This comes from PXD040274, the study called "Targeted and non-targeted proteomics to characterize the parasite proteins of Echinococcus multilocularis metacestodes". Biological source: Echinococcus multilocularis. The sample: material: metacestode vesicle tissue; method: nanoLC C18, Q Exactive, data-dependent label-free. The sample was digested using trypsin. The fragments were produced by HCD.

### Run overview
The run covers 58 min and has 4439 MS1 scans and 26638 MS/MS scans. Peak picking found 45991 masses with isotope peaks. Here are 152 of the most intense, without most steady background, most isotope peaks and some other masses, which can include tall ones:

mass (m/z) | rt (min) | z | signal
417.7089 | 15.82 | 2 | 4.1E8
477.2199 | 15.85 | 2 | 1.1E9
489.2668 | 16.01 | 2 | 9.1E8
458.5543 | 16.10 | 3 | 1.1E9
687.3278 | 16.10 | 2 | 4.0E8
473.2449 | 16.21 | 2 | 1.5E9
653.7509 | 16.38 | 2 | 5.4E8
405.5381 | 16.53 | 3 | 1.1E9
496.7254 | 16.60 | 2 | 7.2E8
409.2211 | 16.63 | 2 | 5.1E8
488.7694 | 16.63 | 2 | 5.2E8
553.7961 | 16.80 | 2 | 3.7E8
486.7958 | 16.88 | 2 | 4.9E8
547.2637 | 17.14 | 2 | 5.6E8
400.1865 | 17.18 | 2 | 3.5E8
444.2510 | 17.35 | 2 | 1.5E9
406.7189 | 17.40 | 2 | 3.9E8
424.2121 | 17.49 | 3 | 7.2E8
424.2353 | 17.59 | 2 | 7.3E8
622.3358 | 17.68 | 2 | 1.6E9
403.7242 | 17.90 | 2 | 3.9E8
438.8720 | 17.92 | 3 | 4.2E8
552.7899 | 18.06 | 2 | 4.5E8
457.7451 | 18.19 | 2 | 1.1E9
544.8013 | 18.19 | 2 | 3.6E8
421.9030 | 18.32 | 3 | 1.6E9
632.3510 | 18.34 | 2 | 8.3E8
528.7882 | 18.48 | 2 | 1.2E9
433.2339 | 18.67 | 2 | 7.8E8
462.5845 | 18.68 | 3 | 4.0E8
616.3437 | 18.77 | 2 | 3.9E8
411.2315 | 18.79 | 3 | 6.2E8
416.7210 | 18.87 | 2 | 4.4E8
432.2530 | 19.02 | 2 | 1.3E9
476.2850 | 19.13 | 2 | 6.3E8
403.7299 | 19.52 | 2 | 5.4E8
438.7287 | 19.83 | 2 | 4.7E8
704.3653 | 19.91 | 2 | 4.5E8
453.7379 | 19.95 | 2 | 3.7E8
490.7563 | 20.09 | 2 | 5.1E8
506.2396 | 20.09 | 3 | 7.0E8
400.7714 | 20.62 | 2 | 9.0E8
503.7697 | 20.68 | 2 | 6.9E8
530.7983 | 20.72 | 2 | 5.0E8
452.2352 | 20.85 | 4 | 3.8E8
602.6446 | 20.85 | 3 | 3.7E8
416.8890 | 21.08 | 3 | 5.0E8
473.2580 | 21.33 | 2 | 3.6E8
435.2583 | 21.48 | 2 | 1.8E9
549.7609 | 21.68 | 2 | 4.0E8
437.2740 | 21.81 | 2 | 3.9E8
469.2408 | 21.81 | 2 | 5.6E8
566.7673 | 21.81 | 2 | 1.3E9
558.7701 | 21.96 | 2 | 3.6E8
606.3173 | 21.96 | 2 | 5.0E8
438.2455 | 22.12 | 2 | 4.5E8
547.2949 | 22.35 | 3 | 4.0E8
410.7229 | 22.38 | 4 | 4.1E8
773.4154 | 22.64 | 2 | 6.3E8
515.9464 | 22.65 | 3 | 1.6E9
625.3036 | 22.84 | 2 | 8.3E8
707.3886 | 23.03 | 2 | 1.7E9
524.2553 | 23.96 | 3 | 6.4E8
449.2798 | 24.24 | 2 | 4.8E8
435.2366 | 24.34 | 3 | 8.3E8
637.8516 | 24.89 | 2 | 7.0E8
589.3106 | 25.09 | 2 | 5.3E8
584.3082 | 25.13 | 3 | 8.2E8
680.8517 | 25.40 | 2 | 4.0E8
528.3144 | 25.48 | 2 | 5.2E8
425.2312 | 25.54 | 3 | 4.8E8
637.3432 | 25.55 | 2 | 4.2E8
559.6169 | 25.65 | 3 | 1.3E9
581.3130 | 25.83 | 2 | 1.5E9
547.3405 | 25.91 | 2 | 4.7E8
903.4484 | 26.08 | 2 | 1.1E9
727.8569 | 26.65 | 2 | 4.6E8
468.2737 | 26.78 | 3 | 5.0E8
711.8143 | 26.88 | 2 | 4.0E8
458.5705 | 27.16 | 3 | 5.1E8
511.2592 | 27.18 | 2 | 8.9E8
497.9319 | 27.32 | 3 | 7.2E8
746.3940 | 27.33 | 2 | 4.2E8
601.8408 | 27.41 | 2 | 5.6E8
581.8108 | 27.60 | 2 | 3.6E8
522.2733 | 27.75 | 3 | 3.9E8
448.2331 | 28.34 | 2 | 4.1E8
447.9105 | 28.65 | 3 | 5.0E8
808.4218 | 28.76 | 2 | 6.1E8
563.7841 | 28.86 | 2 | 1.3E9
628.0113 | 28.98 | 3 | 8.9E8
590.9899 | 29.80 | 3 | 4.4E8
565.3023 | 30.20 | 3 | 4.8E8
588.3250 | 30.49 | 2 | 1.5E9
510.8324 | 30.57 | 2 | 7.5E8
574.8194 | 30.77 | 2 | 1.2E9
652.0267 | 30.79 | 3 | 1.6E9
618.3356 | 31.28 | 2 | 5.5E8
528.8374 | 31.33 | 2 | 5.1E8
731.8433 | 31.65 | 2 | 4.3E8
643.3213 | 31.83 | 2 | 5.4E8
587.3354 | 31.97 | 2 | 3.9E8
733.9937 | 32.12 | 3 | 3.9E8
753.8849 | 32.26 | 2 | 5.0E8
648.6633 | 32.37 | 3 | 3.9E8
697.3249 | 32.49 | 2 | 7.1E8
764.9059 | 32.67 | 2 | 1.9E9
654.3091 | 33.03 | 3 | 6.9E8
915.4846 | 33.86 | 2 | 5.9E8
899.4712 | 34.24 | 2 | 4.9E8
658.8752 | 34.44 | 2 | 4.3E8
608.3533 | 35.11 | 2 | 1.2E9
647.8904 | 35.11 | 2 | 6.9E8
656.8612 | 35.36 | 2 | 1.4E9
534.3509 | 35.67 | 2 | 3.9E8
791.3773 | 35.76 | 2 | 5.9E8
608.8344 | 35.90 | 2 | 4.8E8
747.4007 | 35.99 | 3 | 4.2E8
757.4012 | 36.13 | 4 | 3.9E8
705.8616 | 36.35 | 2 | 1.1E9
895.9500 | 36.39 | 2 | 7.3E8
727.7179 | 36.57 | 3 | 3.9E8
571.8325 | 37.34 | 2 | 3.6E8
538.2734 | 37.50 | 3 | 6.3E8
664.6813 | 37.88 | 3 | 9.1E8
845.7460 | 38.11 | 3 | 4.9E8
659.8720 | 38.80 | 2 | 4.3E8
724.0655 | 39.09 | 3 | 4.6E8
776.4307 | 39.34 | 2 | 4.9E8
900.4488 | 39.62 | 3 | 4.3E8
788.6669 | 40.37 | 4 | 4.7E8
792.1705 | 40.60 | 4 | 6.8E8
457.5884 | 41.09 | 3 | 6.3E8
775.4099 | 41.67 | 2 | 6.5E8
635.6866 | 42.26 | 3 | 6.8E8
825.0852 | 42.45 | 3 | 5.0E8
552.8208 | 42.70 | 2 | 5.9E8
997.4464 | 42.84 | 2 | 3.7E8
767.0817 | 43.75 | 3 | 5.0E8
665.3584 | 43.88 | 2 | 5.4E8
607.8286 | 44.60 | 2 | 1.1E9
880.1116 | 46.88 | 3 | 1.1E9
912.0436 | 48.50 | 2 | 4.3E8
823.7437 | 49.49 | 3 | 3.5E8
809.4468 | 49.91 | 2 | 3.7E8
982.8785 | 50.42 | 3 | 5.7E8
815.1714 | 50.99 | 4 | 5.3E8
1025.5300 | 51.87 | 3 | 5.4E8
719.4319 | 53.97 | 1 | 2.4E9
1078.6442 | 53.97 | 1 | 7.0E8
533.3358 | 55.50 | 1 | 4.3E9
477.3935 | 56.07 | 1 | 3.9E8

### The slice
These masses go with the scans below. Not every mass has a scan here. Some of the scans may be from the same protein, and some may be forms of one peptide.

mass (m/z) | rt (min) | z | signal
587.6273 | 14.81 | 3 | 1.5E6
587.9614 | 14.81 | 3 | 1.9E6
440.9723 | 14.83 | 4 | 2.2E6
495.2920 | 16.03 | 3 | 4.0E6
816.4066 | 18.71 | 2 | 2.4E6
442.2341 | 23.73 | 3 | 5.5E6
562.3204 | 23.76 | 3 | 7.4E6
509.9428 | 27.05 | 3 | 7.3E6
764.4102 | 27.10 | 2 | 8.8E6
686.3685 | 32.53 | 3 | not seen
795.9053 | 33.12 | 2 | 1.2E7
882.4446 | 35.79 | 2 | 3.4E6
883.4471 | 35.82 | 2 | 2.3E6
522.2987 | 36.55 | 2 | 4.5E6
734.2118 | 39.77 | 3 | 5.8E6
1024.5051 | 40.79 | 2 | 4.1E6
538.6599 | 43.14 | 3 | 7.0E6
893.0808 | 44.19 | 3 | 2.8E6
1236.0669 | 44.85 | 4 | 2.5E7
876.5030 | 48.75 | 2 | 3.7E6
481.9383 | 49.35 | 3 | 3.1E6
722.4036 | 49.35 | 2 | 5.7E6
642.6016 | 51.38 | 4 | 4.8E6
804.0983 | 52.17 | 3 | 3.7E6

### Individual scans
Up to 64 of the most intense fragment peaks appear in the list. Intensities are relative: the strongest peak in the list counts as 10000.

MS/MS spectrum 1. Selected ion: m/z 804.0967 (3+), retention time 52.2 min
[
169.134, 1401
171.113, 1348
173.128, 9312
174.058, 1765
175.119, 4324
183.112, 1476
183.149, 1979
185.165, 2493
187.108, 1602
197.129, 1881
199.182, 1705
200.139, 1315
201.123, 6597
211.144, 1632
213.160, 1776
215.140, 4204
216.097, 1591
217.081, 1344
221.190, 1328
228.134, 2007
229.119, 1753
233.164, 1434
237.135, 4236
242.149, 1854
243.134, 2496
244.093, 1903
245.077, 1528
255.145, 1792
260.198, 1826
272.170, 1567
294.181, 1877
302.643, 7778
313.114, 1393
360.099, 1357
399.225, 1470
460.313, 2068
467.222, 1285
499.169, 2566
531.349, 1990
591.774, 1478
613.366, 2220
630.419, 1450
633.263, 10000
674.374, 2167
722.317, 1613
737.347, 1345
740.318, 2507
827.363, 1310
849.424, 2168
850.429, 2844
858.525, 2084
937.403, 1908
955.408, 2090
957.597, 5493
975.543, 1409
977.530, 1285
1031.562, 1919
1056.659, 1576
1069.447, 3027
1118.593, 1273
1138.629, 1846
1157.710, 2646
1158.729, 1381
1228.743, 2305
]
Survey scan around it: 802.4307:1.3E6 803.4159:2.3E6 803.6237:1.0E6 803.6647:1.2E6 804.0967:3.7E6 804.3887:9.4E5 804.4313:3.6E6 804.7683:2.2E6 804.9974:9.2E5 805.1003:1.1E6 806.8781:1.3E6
Interpretation: VHTEASDSQNLATVVDLVASLLK
Confidence: 0.99
Protein: Ran GTPase activating protein 1 (EmuJ_000100600, A0A087VY63)
Peak assignments: {"237.135": "b2", "260.198": "y2", "399.225": "DLVA internal", "460.313": "y4", "467.222": "b4", "531.349": "y5", "591.774": "b11²⁺", "630.419": "y6", "722.317": "b7-H2O", "740.318": "b7", "827.363": "b8", "858.525": "y8", "937.403": "b9-H2O", "955.408": "b9", "957.597": "y9", "1056.659": "y10", "1069.447": "b10", "1157.710": "y11", "1228.743": "y12"}

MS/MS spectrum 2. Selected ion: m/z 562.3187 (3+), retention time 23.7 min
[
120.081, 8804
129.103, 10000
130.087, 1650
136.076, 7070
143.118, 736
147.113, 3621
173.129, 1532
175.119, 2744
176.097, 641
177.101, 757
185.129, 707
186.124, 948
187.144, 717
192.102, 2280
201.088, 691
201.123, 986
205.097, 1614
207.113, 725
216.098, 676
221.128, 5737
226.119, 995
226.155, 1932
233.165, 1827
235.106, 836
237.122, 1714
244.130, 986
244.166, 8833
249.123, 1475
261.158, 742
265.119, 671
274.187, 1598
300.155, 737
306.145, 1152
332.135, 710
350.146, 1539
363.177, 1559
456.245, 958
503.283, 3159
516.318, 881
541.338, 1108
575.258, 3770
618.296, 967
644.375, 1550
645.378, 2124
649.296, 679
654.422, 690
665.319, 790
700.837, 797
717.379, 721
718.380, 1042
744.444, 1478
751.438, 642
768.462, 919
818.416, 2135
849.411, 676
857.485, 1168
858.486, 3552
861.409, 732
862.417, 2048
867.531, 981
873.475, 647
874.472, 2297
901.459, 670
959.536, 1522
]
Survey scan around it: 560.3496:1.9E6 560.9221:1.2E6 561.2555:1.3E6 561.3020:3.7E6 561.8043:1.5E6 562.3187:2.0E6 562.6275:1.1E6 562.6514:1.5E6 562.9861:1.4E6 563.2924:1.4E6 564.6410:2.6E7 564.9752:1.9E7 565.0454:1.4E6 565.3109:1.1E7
Interpretation: KLAEVLNVPQHPDPK
Confidence: 0.99
Protein: Carnitine deficiency associated protein (EmuJ_000775100, A0A068Y6M4)
Peak assignments: {"129.103": "y1-H2O", "130.087": "y1-NH3", "147.113": "y1", "226.155": "y2-H2O", "244.166": "y2", "456.245": "y4", "541.338": "b5", "654.422": "b6", "751.438": "b7-NH3", "768.462": "b7", "818.416": "y7", "867.531": "b8"}

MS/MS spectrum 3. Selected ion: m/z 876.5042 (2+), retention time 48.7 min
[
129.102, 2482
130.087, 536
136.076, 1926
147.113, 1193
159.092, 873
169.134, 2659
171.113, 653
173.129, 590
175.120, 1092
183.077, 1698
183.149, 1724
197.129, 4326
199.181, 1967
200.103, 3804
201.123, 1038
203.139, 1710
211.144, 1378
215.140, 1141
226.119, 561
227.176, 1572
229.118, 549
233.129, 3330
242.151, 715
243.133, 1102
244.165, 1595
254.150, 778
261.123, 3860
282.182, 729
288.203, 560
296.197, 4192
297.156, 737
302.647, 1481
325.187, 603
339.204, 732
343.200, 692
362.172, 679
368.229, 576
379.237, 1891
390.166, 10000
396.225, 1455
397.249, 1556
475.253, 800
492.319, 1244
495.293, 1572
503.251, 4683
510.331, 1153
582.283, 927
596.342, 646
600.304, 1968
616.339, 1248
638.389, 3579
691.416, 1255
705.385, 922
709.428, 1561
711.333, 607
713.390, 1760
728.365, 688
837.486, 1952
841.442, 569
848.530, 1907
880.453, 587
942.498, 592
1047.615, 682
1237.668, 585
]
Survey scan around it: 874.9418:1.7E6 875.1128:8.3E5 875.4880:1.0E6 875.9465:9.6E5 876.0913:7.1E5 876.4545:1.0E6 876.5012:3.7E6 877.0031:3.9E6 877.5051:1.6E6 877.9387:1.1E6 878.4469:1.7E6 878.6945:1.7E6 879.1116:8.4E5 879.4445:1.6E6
Interpretation: AQPVVTLQPLPYELIA
Confidence: 0.99
Protein: Large ribosomal subunit protein eL21 (A0A068Y5C7)
Peak assignments: {"136.076": "imm(Y)", "183.077": "b2-NH3", "200.103": "b2", "203.139": "y2", "297.156": "b3", "368.229": "a4", "396.225": "b4", "495.293": "b5", "596.342": "b6", "691.416": "b7-H2O", "705.385": "y6", "709.428": "b7", "837.486": "b8", "1047.615": "b10"}

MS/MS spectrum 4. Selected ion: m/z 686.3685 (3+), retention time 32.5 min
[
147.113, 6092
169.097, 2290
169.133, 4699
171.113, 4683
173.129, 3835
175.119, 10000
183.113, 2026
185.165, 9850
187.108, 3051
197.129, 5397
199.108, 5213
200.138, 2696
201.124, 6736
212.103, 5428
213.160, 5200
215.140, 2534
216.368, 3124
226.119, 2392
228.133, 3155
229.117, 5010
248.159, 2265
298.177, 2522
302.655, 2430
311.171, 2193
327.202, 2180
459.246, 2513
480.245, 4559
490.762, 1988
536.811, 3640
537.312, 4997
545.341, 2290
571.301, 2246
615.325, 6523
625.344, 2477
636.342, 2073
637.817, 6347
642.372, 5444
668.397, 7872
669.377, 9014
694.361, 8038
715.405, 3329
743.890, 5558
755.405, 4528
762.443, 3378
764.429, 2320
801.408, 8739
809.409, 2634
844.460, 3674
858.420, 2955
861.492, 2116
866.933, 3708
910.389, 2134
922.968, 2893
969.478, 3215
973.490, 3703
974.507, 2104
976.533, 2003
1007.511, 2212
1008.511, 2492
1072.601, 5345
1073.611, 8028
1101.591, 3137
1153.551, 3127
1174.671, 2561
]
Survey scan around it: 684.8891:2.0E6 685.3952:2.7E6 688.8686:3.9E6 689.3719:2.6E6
Interpretation: VLNLSDNSLKEEGGIEIAR
Confidence: 0.90
Protein: Ran GTPase activating protein 1 (EmuJ_000100600, A0A087VY63)
Peak assignments: {"175.119": "y1", "185.165": "a2", "213.160": "b2", "327.202": "b3", "715.405": "y7", "809.409": "y15²⁺", "844.460": "y8", "922.968": "y17²⁺", "973.490": "y9", "1101.591": "y10"}

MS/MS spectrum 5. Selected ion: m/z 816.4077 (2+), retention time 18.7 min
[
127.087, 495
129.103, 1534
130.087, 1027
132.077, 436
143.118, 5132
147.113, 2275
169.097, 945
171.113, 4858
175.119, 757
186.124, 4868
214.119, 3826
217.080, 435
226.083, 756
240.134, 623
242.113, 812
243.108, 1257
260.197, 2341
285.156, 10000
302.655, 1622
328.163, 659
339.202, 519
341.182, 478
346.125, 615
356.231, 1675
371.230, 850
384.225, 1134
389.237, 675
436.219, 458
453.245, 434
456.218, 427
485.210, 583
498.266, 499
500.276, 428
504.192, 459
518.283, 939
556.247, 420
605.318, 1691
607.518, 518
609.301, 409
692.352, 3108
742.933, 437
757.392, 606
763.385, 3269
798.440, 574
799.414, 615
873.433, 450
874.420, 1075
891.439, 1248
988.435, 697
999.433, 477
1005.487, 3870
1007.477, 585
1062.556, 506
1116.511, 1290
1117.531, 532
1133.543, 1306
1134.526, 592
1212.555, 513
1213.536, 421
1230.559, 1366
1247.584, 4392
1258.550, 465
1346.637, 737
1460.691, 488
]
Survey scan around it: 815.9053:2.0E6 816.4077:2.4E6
Interpretation: none found

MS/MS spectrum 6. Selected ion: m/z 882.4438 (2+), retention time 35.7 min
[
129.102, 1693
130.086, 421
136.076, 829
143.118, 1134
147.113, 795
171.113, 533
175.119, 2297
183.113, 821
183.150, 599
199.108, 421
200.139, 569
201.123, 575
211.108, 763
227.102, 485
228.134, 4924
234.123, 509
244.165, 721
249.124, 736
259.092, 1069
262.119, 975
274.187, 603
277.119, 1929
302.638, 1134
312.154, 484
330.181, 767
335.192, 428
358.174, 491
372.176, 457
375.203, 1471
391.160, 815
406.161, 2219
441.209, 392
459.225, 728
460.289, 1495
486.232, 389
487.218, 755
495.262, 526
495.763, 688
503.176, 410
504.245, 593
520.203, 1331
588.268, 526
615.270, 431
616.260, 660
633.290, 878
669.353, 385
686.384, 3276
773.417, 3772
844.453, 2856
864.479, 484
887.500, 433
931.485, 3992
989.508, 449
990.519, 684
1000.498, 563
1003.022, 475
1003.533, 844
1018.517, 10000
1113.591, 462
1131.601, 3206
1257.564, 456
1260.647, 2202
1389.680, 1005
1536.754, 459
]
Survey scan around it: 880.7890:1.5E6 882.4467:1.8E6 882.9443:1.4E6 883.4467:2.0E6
Interpretation: LNFEEISSASPESVVR
Confidence: 0.99
Protein: Ran GTPase activating protein 1 (EmuJ_000100600, A0A087VY63)
Peak assignments: {"175.119": "y1", "183.113": "IS-H2O internal", "199.108": "PE-CO internal", "200.139": "a2", "201.123": "IS internal", "211.108": "b2-NH3", "227.102": "PE internal", "228.134": "b2", "234.123": "NF-CO internal", "249.124": "FE-CO internal", "259.092": "EE internal", "262.119": "NF internal", "274.187": "y2", "277.119": "FE internal", "358.174": "b3-NH3", "372.176": "EEI internal", "375.203": "b3", "391.160": "NFE internal", "406.161": "FEE internal", "460.289": "y4", "486.232": "b4-H2O", "487.218": "b4-NH3", "504.245": "b4", "520.203": "NFEE internal", "616.260": "b5-NH3", "633.290": "b5", "669.353": "y6-NH3", "686.384": "y6", "773.417": "y7", "844.453": "y8", "931.485": "y9", "1000.498": "y10-H2O", "1018.517": "y10", "1113.591": "y11-H2O", "1131.601": "y11", "1260.647": "y12", "1389.680": "y13", "1536.754": "y14"}

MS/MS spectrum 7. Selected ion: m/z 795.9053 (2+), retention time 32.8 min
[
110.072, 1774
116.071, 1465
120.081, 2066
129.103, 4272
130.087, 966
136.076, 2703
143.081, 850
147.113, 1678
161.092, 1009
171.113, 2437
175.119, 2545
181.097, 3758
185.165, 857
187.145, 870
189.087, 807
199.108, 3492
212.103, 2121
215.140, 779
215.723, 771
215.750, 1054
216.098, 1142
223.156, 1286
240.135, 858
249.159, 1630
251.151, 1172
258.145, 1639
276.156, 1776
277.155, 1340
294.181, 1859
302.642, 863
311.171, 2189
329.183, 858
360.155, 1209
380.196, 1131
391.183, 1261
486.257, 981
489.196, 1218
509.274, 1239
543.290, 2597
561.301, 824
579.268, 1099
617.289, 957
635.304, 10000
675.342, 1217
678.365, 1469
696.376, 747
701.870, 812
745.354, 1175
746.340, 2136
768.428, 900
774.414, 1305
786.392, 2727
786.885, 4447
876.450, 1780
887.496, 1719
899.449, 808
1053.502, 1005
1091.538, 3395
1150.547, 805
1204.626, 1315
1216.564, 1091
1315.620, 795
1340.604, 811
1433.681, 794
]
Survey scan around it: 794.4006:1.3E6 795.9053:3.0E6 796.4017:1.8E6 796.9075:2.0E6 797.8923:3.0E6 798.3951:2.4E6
Interpretation: STPTLSQLQPFDEK
Confidence: 0.99
Protein: Ran GTPase activating protein 1 (EmuJ_000100600, A0A087VY63)
Peak assignments: {"120.081": "imm(F)", "129.103": "y1-H2O", "130.087": "y1-NH3", "147.113": "y1", "161.092": "a2", "189.087": "b2", "258.145": "a3", "276.156": "y2", "311.171": "LSQ-H2O internal", "329.183": "LSQ internal", "360.155": "PFD internal", "391.183": "y3", "489.196": "PFDE internal", "617.289": "y5-H2O", "635.304": "y5", "701.870": "y12²⁺", "745.354": "y6-H2O", "746.340": "y6-NH3", "876.450": "y7", "1091.538": "y9", "1204.626": "y10"}

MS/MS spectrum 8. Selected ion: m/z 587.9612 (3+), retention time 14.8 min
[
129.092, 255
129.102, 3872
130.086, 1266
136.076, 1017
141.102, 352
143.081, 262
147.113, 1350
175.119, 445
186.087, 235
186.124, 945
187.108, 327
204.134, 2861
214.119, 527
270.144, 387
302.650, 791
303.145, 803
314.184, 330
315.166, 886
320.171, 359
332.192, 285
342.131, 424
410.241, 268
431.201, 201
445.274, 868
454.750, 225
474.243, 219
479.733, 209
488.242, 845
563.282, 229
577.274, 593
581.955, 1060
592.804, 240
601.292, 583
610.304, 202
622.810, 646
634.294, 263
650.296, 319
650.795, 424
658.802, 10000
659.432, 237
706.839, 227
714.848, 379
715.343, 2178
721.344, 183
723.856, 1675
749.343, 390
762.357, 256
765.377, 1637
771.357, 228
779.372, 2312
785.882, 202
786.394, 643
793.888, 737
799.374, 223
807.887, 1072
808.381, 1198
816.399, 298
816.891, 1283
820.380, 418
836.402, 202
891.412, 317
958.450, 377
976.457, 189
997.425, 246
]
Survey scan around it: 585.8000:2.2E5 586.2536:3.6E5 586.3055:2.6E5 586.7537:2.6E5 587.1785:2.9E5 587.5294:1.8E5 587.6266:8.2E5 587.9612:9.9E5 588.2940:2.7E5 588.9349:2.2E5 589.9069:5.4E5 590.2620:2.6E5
Interpretation: YRQEGQGRPEDLQGK selected as M+1
Confidence: 0.99
Protein: Protein CWC15 A (EmuJ_000246100, A0A087W1X9)
Peak assignments: {"129.102": "y1-H2O", "130.086": "y1-NH3", "136.076": "imm(Y)", "147.113": "y1", "186.087": "GQ internal", "186.124": "y2-H2O", "187.108": "y2-NH3", "204.134": "y2", "303.145": "b2-NH3", "314.184": "y3-H2O", "315.166": "y3-NH3", "320.171": "b2", "332.192": "y3", "342.131": "PED internal", "431.201": "b3-NH3", "445.274": "y4", "488.242": "b8²⁺", "577.274": "b4", "581.955": "parent-NH3³⁺", "592.804": "y11²⁺", "601.292": "b10²⁺", "634.294": "b5", "658.802": "b11²⁺", "715.343": "b12²⁺", "762.357": "b6", "779.372": "b13²⁺", "786.394": "y7", "799.374": "b14-NH3²⁺", "807.887": "b14²⁺", "958.450": "b8-NH3"}

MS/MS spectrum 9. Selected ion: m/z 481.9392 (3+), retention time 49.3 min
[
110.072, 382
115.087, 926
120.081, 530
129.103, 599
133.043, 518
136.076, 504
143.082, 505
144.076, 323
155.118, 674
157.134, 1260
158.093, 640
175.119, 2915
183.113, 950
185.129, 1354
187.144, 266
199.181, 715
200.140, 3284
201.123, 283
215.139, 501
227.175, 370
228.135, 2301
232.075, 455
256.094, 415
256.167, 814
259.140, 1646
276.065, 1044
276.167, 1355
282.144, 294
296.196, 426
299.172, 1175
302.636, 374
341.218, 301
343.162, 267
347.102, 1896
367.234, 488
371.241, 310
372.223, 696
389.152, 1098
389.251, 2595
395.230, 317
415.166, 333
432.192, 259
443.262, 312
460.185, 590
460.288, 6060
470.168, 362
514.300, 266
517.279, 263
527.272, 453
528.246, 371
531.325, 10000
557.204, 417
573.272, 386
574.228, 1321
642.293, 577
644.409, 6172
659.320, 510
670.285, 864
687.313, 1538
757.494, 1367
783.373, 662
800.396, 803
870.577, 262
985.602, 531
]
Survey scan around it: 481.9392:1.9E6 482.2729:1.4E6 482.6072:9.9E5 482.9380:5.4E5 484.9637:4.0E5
Interpretation: NLAC[+57.0215]DLLLAALTR
Confidence: 0.99
Protein: Ran GTPase activating protein 1 (EmuJ_000100600, A0A087VY63)
Peak assignments: {"115.087": "AA-CO internal", "133.043": "imm(C(cam))", "143.082": "AA internal", "157.134": "LA-CO internal", "158.093": "y1-NH3", "175.119": "y1", "185.129": "LA internal", "187.144": "LT-CO internal", "199.181": "LL-CO internal", "200.140": "a2", "215.139": "LT internal", "227.175": "LL internal", "228.135": "b2", "232.075": "AC[+57.0215] internal", "256.167": "LAA internal", "259.140": "y2-NH3", "276.065": "C[+57.0215]D internal", "276.167": "y2", "282.144": "b3-NH3", "299.172": "b3", "347.102": "AC[+57.0215]D internal", "371.241": "y3-H2O", "372.223": "y3-NH3", "389.152": "C[+57.0215]DL internal", "389.251": "y3", "443.262": "y4-NH3", "460.185": "LAC[+57.0215]D internal", "460.288": "y4", "514.300": "y5-NH3", "531.325": "y5", "557.204": "b5-NH3", "574.228": "b5", "644.409": "y6", "659.320": "a6", "670.285": "b6-NH3", "687.313": "b6", "757.494": "y7", "783.373": "b7-NH3", "800.396": "b7", "870.577": "y8", "985.602": "y9"}

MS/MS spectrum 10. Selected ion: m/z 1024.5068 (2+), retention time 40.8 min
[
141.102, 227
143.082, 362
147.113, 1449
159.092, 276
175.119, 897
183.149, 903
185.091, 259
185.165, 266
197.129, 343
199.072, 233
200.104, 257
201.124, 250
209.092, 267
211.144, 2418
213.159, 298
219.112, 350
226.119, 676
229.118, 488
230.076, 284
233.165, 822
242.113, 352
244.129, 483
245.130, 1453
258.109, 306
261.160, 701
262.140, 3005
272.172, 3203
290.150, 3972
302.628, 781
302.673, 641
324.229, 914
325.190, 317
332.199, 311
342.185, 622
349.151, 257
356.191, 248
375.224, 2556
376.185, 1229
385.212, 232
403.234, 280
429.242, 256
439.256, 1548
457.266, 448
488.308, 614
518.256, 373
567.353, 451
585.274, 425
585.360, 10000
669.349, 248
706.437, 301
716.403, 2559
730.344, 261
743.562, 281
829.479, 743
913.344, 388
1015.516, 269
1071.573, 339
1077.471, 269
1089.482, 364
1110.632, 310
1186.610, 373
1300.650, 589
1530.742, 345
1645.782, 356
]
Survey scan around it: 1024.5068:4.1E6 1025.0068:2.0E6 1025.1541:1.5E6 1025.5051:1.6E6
Interpretation: AAFLDTENDNQLMPLIDK
Confidence: 0.99
Protein: Ran GTPase activating protein 1 (EmuJ_000100600, A0A087VY63)
Peak assignments: {"143.082": "b2", "147.113": "y1", "183.149": "PL-CO internal", "201.124": "LD-CO internal", "211.144": "PL internal", "219.112": "AF internal", "229.118": "LD internal", "230.076": "ND internal", "233.165": "FL-CO internal", "244.129": "y2-H2O", "245.130": "LM internal", "261.160": "FL internal", "262.140": "y2", "290.150": "b3", "324.229": "PLI internal", "332.199": "AFL internal", "342.185": "LMP internal", "356.191": "NQL internal", "375.224": "y3", "376.185": "FLD internal", "403.234": "b4", "439.256": "PLID internal", "488.308": "y4", "518.256": "b5", "567.353": "y5-H2O", "585.360": "y5", "716.403": "y6", "730.344": "b7-H2O", "829.479": "y7", "1071.573": "y9", "1186.610": "y10", "1300.650": "y11", "1530.742": "y13", "1645.782": "y14"}

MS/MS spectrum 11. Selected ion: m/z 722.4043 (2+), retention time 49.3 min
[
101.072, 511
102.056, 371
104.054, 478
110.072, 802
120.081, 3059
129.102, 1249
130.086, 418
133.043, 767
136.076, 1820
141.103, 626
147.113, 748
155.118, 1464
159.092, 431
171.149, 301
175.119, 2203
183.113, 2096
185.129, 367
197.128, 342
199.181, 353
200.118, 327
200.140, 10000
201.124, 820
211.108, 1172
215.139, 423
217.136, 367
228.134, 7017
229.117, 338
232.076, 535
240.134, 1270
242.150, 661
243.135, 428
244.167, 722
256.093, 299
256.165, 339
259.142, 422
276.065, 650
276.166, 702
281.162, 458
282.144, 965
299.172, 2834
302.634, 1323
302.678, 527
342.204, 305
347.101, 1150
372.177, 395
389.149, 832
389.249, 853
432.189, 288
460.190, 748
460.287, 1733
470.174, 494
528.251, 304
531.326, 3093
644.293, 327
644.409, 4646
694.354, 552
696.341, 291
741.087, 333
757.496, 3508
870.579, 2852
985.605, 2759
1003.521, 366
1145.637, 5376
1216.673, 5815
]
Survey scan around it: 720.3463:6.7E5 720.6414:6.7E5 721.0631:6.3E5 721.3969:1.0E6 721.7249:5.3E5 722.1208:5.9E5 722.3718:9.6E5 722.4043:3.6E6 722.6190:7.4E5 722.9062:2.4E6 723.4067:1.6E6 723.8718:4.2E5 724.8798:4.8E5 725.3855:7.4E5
Same neutral mass as scan 9, at another charge and at about the same time. The peaks in common include scan 9's y2, y3, y4, y5, y6, y7, y8 and y9.
Interpretation: NLAC[+57.0215]DLLLAALTR
Confidence: 0.99
Protein: Ran GTPase activating protein 1 (EmuJ_000100600, A0A087VY63)
Peak assignments: {"133.043": "imm(C(cam))", "175.119": "y1", "185.129": "LA internal", "197.128": "LT-H2O internal", "200.140": "a2", "201.124": "DL-CO internal", "211.108": "b2-NH3", "215.139": "LT internal", "228.134": "b2", "229.117": "DL internal", "232.076": "AC[+57.0215] internal", "256.165": "LAA internal", "259.142": "y2-NH3", "276.065": "C[+57.0215]D internal", "276.166": "y2", "281.162": "b3-H2O", "282.144": "b3-NH3", "299.172": "b3", "342.204": "DLL internal", "347.101": "AC[+57.0215]D internal", "389.149": "C[+57.0215]DL internal", "389.249": "y3", "460.190": "LAC[+57.0215]D internal", "460.287": "y4", "531.326": "y5", "644.409": "y6", "757.496": "y7", "870.579": "y8", "985.605": "y9", "1145.637": "y10", "1216.673": "y11"}

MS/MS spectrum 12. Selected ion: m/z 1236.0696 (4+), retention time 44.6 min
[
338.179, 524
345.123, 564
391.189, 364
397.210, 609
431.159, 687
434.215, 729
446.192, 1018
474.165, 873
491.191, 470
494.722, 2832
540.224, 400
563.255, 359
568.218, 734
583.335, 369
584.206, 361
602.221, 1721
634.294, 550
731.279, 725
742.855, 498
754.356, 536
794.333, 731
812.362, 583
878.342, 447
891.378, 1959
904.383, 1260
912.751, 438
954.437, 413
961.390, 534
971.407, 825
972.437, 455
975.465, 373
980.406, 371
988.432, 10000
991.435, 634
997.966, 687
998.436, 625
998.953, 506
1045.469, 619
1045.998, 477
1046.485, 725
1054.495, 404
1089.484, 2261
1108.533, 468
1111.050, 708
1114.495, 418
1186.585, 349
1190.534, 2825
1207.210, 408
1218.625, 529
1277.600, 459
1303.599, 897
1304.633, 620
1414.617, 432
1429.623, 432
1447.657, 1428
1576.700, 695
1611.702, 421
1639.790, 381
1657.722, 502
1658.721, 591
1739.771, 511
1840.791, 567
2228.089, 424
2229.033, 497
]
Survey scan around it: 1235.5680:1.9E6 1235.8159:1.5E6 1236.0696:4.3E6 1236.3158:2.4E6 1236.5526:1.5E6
Interpretation: no reliable match

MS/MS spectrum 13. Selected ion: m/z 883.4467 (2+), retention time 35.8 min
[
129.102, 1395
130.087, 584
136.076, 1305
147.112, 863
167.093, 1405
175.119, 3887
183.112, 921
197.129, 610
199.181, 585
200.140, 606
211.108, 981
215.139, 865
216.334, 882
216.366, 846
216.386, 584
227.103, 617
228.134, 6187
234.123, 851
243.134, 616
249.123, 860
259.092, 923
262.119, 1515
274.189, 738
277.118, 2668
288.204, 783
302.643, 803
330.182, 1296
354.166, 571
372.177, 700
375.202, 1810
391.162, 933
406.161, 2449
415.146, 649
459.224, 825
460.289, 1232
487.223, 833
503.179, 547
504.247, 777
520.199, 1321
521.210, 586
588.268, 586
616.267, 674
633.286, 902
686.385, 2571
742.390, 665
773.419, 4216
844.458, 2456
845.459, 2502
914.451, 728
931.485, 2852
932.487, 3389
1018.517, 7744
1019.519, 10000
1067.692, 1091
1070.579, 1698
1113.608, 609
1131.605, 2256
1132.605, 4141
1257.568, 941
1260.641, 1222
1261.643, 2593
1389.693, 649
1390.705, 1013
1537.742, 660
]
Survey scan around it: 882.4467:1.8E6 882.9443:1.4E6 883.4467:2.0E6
Interpretation: LNFEEISSASPESVVR selected as M+2
Confidence: 0.99
Protein: Ran GTPase activating protein 1 (EmuJ_000100600, A0A087VY63)
Peak assignments: {"175.119": "y1", "200.140": "a2", "211.108": "b2-NH3", "215.139": "EI-CO internal", "227.103": "PE internal", "228.134": "b2", "234.123": "NF-CO internal", "243.134": "EI internal", "249.123": "FE-CO internal", "259.092": "EE internal", "262.119": "NF internal", "274.189": "y2", "277.118": "FE internal", "354.166": "EEI-H2O internal", "372.177": "EEI internal", "375.202": "b3", "391.162": "NFE internal", "406.161": "FEE internal", "460.289": "y4", "487.223": "b4-NH3", "504.247": "b4", "616.267": "b5-NH3", "633.286": "b5", "686.385": "y6", "773.419": "y7", "844.458": "y8", "845.459": "y8+i", "914.451": "y9-NH3", "931.485": "y9", "932.487": "y9+i", "1018.517": "y10", "1019.519": "y10+i", "1131.605": "y11", "1132.605": "y11+i", "1260.641": "y12", "1261.643": "y12+i", "1389.693": "y13", "1390.705": "y13+i"}

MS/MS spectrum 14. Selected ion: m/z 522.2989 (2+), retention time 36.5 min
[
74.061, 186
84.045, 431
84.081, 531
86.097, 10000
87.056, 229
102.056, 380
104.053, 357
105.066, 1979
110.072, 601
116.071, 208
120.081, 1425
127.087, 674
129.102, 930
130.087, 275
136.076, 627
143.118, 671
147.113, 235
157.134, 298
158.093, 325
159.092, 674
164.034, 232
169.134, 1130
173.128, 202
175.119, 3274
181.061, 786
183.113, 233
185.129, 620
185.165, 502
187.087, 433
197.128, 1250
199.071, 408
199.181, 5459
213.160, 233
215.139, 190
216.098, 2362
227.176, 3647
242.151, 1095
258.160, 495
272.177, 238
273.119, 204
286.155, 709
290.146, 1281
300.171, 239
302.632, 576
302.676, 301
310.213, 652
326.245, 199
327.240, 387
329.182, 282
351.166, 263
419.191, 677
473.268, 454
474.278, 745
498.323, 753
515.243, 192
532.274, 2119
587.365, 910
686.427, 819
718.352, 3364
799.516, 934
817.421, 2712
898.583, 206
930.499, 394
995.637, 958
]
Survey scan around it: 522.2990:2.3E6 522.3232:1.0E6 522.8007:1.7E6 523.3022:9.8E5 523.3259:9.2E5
Interpretation: LLVWLEDR
Confidence: 0.99
Protein: Carnitine deficiency associated protein (EmuJ_000775100, A0A068Y6M4)
Peak assignments: {"84.045": "imm(E-H2O)", "86.097": "imm(L/I)", "102.056": "imm(E)", "158.093": "y1-NH3", "159.092": "imm(W)", "175.119": "y1", "185.165": "LV-CO internal", "199.181": "a2", "213.160": "LV internal", "227.176": "b2", "258.160": "VW-CO internal", "272.177": "WL-CO internal", "273.119": "y2-NH3", "286.155": "VW internal", "290.146": "y2", "300.171": "WL internal", "326.245": "b3", "351.166": "y5-NH3²⁺", "419.191": "y3", "515.243": "y4-NH3", "532.274": "y4", "718.352": "y5", "817.421": "y6", "930.499": "y7"}

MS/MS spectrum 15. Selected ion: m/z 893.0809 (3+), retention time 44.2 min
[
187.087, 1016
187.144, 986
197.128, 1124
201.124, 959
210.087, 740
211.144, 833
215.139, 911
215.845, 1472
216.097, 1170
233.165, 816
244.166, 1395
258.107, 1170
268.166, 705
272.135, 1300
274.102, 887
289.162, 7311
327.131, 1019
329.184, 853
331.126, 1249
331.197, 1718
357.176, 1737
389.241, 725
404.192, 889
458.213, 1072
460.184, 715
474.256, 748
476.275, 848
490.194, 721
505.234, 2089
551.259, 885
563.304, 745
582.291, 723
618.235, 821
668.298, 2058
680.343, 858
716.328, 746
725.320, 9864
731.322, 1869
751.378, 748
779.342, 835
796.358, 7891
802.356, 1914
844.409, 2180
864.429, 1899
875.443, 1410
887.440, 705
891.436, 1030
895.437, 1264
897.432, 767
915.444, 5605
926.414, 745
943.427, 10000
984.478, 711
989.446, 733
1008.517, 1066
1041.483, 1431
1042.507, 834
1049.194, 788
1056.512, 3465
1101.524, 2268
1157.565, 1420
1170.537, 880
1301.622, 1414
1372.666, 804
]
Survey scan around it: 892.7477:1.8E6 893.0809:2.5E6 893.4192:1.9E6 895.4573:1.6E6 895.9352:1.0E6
Interpretation: unassigned

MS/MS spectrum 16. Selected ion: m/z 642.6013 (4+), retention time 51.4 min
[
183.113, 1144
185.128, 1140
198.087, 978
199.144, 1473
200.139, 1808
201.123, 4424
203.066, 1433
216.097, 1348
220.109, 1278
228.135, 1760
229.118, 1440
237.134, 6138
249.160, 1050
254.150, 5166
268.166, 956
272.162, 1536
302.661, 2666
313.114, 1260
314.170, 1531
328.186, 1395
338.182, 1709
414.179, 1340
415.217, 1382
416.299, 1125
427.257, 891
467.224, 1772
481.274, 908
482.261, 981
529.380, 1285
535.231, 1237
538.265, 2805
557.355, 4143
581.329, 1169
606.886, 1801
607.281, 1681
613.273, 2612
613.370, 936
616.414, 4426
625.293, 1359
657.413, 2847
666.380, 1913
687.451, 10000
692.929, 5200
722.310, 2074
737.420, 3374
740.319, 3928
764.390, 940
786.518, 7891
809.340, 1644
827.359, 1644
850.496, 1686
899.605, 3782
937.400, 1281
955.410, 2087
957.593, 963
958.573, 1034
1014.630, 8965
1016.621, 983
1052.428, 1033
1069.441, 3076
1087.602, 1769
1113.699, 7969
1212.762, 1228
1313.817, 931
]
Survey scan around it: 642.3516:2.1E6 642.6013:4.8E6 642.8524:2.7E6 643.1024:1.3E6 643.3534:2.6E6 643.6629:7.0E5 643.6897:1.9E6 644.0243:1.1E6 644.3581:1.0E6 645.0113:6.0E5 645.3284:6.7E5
Interpretation: VHTEASDSQNLATVVDLVASLLKR selected as M+1
Confidence: 0.99
Protein: Ran GTPase activating protein 1 (EmuJ_000100600, A0A087VY63)
Peak assignments: {"183.113": "TV-H2O internal", "185.128": "LA internal", "198.087": "SQ-H2O internal", "199.144": "VV internal", "200.139": "y3-NH3²⁺", "201.123": "TV internal", "203.066": "SD internal", "216.097": "SQ internal", "228.135": "NL internal", "229.118": "DL internal", "237.134": "b2", "254.150": "ATV-H2O internal", "272.162": "ATV internal", "314.170": "VVD internal", "328.186": "VDL internal", "338.182": "b3", "414.179": "b8²⁺", "415.217": "TVVD internal", "416.299": "y3", "427.257": "VVDL internal", "467.224": "b4", "529.380": "y4", "535.231": "b10²⁺", "538.265": "b5", "557.355": "y10²⁺", "606.886": "y11²⁺", "607.281": "b6-H2O", "616.414": "y5", "625.293": "b6", "657.413": "y12²⁺", "687.451": "y6", "692.929": "y13²⁺", "722.310": "b7-H2O", "740.319": "b7", "786.518": "y7", "809.340": "b8-H2O", "827.359": "b8", "899.605": "y8", "937.400": "b9-H2O", "955.410": "b9", "1014.630": "y9", "1052.428": "b10-NH3", "1113.699": "y10", "1212.762": "y11", "1313.817": "y12"}

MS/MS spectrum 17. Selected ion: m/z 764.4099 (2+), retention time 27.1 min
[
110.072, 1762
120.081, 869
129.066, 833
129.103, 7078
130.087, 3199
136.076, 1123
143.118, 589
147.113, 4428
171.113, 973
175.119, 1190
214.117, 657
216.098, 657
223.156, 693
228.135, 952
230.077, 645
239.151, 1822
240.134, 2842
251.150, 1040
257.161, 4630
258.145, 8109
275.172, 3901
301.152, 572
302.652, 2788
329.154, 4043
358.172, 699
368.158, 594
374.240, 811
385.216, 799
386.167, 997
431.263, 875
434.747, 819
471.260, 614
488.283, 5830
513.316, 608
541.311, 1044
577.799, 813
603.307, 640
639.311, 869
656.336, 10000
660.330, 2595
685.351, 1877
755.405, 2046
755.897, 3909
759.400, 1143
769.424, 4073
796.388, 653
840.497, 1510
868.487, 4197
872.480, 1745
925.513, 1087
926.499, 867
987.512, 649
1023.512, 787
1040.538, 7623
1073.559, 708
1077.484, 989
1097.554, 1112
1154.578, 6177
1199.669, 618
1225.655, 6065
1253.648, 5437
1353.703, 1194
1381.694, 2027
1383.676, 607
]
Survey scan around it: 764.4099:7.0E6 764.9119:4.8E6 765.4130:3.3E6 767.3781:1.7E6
Interpretation: RGDIVDIVGDGGVQK
Confidence: 0.99
Protein: Large ribosomal subunit protein eL21 (A0A068Y5C7)
Peak assignments: {"129.103": "y1-H2O", "130.087": "y1-NH3", "147.113": "y1", "214.117": "GGV internal", "228.135": "VQ internal", "230.077": "GDG internal", "257.161": "y2-H2O", "258.145": "y2-NH3", "275.172": "y2", "329.154": "b3", "374.240": "y3", "385.216": "b7²⁺", "431.263": "y4", "434.747": "b8²⁺", "471.260": "y5-NH3", "488.283": "y5", "513.316": "a5", "541.311": "b5", "577.799": "b12²⁺", "603.307": "y6", "639.311": "b6-NH3", "656.336": "b6", "660.330": "y7", "755.405": "parent-H2O²⁺", "755.897": "parent-NH3²⁺", "759.400": "y8", "769.424": "b7", "840.497": "a8", "868.487": "b8", "872.480": "y9", "925.513": "b9", "987.512": "y10", "1023.512": "b10-NH3", "1040.538": "b10", "1097.554": "b11", "1154.578": "b12", "1199.669": "y12", "1225.655": "a13", "1253.648": "b13", "1353.703": "y14-H2O", "1381.694": "b14"}

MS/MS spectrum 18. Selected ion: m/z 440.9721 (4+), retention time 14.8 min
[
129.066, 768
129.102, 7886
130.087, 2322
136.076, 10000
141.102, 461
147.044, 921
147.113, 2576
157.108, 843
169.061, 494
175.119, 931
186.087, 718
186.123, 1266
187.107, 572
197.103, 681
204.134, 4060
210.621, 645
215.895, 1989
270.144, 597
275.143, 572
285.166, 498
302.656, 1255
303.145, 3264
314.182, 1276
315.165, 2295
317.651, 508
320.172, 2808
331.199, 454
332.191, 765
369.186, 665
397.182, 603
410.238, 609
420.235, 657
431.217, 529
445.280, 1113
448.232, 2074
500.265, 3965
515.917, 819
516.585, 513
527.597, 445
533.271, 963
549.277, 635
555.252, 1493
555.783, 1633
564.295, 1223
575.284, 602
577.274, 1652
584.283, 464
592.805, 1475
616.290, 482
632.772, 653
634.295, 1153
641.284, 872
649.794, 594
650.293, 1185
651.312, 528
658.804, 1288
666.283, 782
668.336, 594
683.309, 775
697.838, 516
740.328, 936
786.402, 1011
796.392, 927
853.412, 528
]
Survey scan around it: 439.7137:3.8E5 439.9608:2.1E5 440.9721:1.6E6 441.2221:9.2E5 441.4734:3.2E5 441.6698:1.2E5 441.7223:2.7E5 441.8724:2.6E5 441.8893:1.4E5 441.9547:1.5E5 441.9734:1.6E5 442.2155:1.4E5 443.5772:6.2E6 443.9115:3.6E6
Interpretation: YRQEGQGRPEDLQGK
Confidence: 0.99
Protein: Protein CWC15 A (EmuJ_000246100, A0A087W1X9)
Peak assignments: {"129.102": "y1-H2O", "130.087": "y1-NH3", "136.076": "imm(Y)", "147.113": "y1", "186.087": "GQ internal", "186.123": "y2-H2O", "187.107": "y2-NH3", "204.134": "y2", "285.166": "RQ internal", "303.145": "b2-NH3", "314.182": "y3-H2O", "315.165": "y3-NH3", "317.651": "b5²⁺", "320.172": "b2", "332.191": "y3", "420.235": "a3", "445.280": "y4", "448.232": "b3", "500.265": "y9²⁺", "533.271": "y14³⁺", "549.277": "a4", "555.783": "y10-NH3²⁺", "564.295": "y10²⁺", "577.274": "b4", "592.805": "y11²⁺", "616.290": "b5-H2O", "634.295": "b5", "649.794": "b11-H2O²⁺", "650.293": "b11-NH3²⁺", "658.804": "b11²⁺", "786.402": "y7"}

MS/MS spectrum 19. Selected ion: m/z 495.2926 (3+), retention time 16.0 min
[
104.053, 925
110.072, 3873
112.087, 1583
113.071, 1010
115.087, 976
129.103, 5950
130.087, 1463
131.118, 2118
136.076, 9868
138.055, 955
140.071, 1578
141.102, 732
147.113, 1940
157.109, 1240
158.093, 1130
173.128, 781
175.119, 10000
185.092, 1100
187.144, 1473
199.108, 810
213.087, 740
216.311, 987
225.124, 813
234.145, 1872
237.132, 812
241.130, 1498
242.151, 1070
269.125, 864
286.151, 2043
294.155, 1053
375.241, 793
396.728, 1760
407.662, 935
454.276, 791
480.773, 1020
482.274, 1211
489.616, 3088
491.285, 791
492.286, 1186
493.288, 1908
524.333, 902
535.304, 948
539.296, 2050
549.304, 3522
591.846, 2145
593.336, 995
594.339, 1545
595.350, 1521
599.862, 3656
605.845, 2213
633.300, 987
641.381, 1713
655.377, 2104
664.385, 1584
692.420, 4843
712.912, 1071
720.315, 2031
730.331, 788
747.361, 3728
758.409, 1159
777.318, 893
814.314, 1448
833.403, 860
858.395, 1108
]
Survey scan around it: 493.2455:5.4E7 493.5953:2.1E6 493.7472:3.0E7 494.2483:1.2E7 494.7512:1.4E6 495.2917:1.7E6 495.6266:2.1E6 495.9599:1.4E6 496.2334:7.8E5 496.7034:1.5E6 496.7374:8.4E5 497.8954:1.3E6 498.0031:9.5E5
Interpretation: REPVGPRPAHLVR
Confidence: 0.99
Protein: Large ribosomal subunit protein eL21 (A0A068Y5C7)
Peak assignments: {"110.072": "imm(H)", "112.087": "imm(R-NH3)", "157.109": "y1-H2O", "158.093": "y1-NH3", "175.119": "y1", "269.125": "b2-NH3", "286.151": "b2", "396.728": "b7²⁺", "454.276": "a4", "480.773": "b9²⁺", "482.274": "b4", "489.616": "parent-NH3³⁺", "493.288": "y9-NH3²⁺", "524.333": "y4", "539.296": "b5", "549.304": "b10²⁺", "599.862": "y11²⁺", "605.845": "b11²⁺", "655.377": "b12²⁺", "664.385": "y12²⁺", "692.420": "y6"}

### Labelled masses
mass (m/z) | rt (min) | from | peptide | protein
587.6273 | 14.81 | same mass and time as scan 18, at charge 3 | YRQEGQGRPEDLQGK | Protein CWC15 A (A0A087W1X9)
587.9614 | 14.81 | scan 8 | YRQEGQGRPEDLQGK selected as M+1 | Protein CWC15 A (A0A087W1X9)
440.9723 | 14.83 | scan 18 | YRQEGQGRPEDLQGK | Protein CWC15 A (A0A087W1X9)
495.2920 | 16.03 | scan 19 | REPVGPRPAHLVR | Large ribosomal subunit protein eL21 (A0A068Y5C7)
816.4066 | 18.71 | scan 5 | unknown | -
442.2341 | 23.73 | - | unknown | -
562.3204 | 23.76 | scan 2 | KLAEVLNVPQHPDPK | Carnitine deficiency associated protein (A0A068Y6M4)
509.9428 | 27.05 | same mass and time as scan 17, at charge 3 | RGDIVDIVGDGGVQK | Large ribosomal subunit protein eL21 (A0A068Y5C7)
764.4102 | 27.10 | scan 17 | RGDIVDIVGDGGVQK | Large ribosomal subunit protein eL21 (A0A068Y5C7)
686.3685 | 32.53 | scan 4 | VLNLSDNSLKEEGGIEIAR | Ran GTPase activating protein 1 (A0A087VY63)
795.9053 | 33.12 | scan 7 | STPTLSQLQPFDEK | Ran GTPase activating protein 1 (A0A087VY63)
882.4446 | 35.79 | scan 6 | LNFEEISSASPESVVR | Ran GTPase activating protein 1 (A0A087VY63)
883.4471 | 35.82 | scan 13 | LNFEEISSASPESVVR selected as M+2 | Ran GTPase activating protein 1 (A0A087VY63)
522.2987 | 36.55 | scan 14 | LLVWLEDR | Carnitine deficiency associated protein (A0A068Y6M4)
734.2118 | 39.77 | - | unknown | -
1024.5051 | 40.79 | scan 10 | AAFLDTENDNQLMPLIDK | Ran GTPase activating protein 1 (A0A087VY63)
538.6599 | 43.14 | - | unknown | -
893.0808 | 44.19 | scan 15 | unknown | -
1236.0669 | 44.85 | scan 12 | unknown | -
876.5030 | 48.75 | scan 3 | AQPVVTLQPLPYELIA | Large ribosomal subunit protein eL21 (A0A068Y5C7)
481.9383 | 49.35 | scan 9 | NLAC[+57.0215]DLLLAALTR | Ran GTPase activating protein 1 (A0A087VY63)
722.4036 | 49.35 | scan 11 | NLAC[+57.0215]DLLLAALTR | Ran GTPase activating protein 1 (A0A087VY63)
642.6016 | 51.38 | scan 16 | VHTEASDSQNLATVVDLVASLLKR selected as M+1 | Ran GTPase activating protein 1 (A0A087VY63)
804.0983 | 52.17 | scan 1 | VHTEASDSQNLATVVDLVASLLK | Ran GTPase activating protein 1 (A0A087VY63)

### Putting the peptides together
- Scans 1, 4, 6, 7, 9, 10, 11, 13 and 16: 7 peptides of Ran GTPase activating protein 1 (EmuJ_000100600, A0A087VY63). These scans cover residues 229-247, 522-535, 543-560, 572-587, 603-615 and 654-677 of its 722 residues.
- Scans 2 and 14: 2 peptides of Carnitine deficiency associated protein (EmuJ_000775100, A0A068Y6M4). These scans cover residues 33-40 and 132-146 of its 242 residues.
- Scans 3, 17 and 19: 3 peptides of Large ribosomal subunit protein eL21 (A0A068Y5C7). These scans cover residues 36-50, 130-142 and 145-160 of its 160 residues.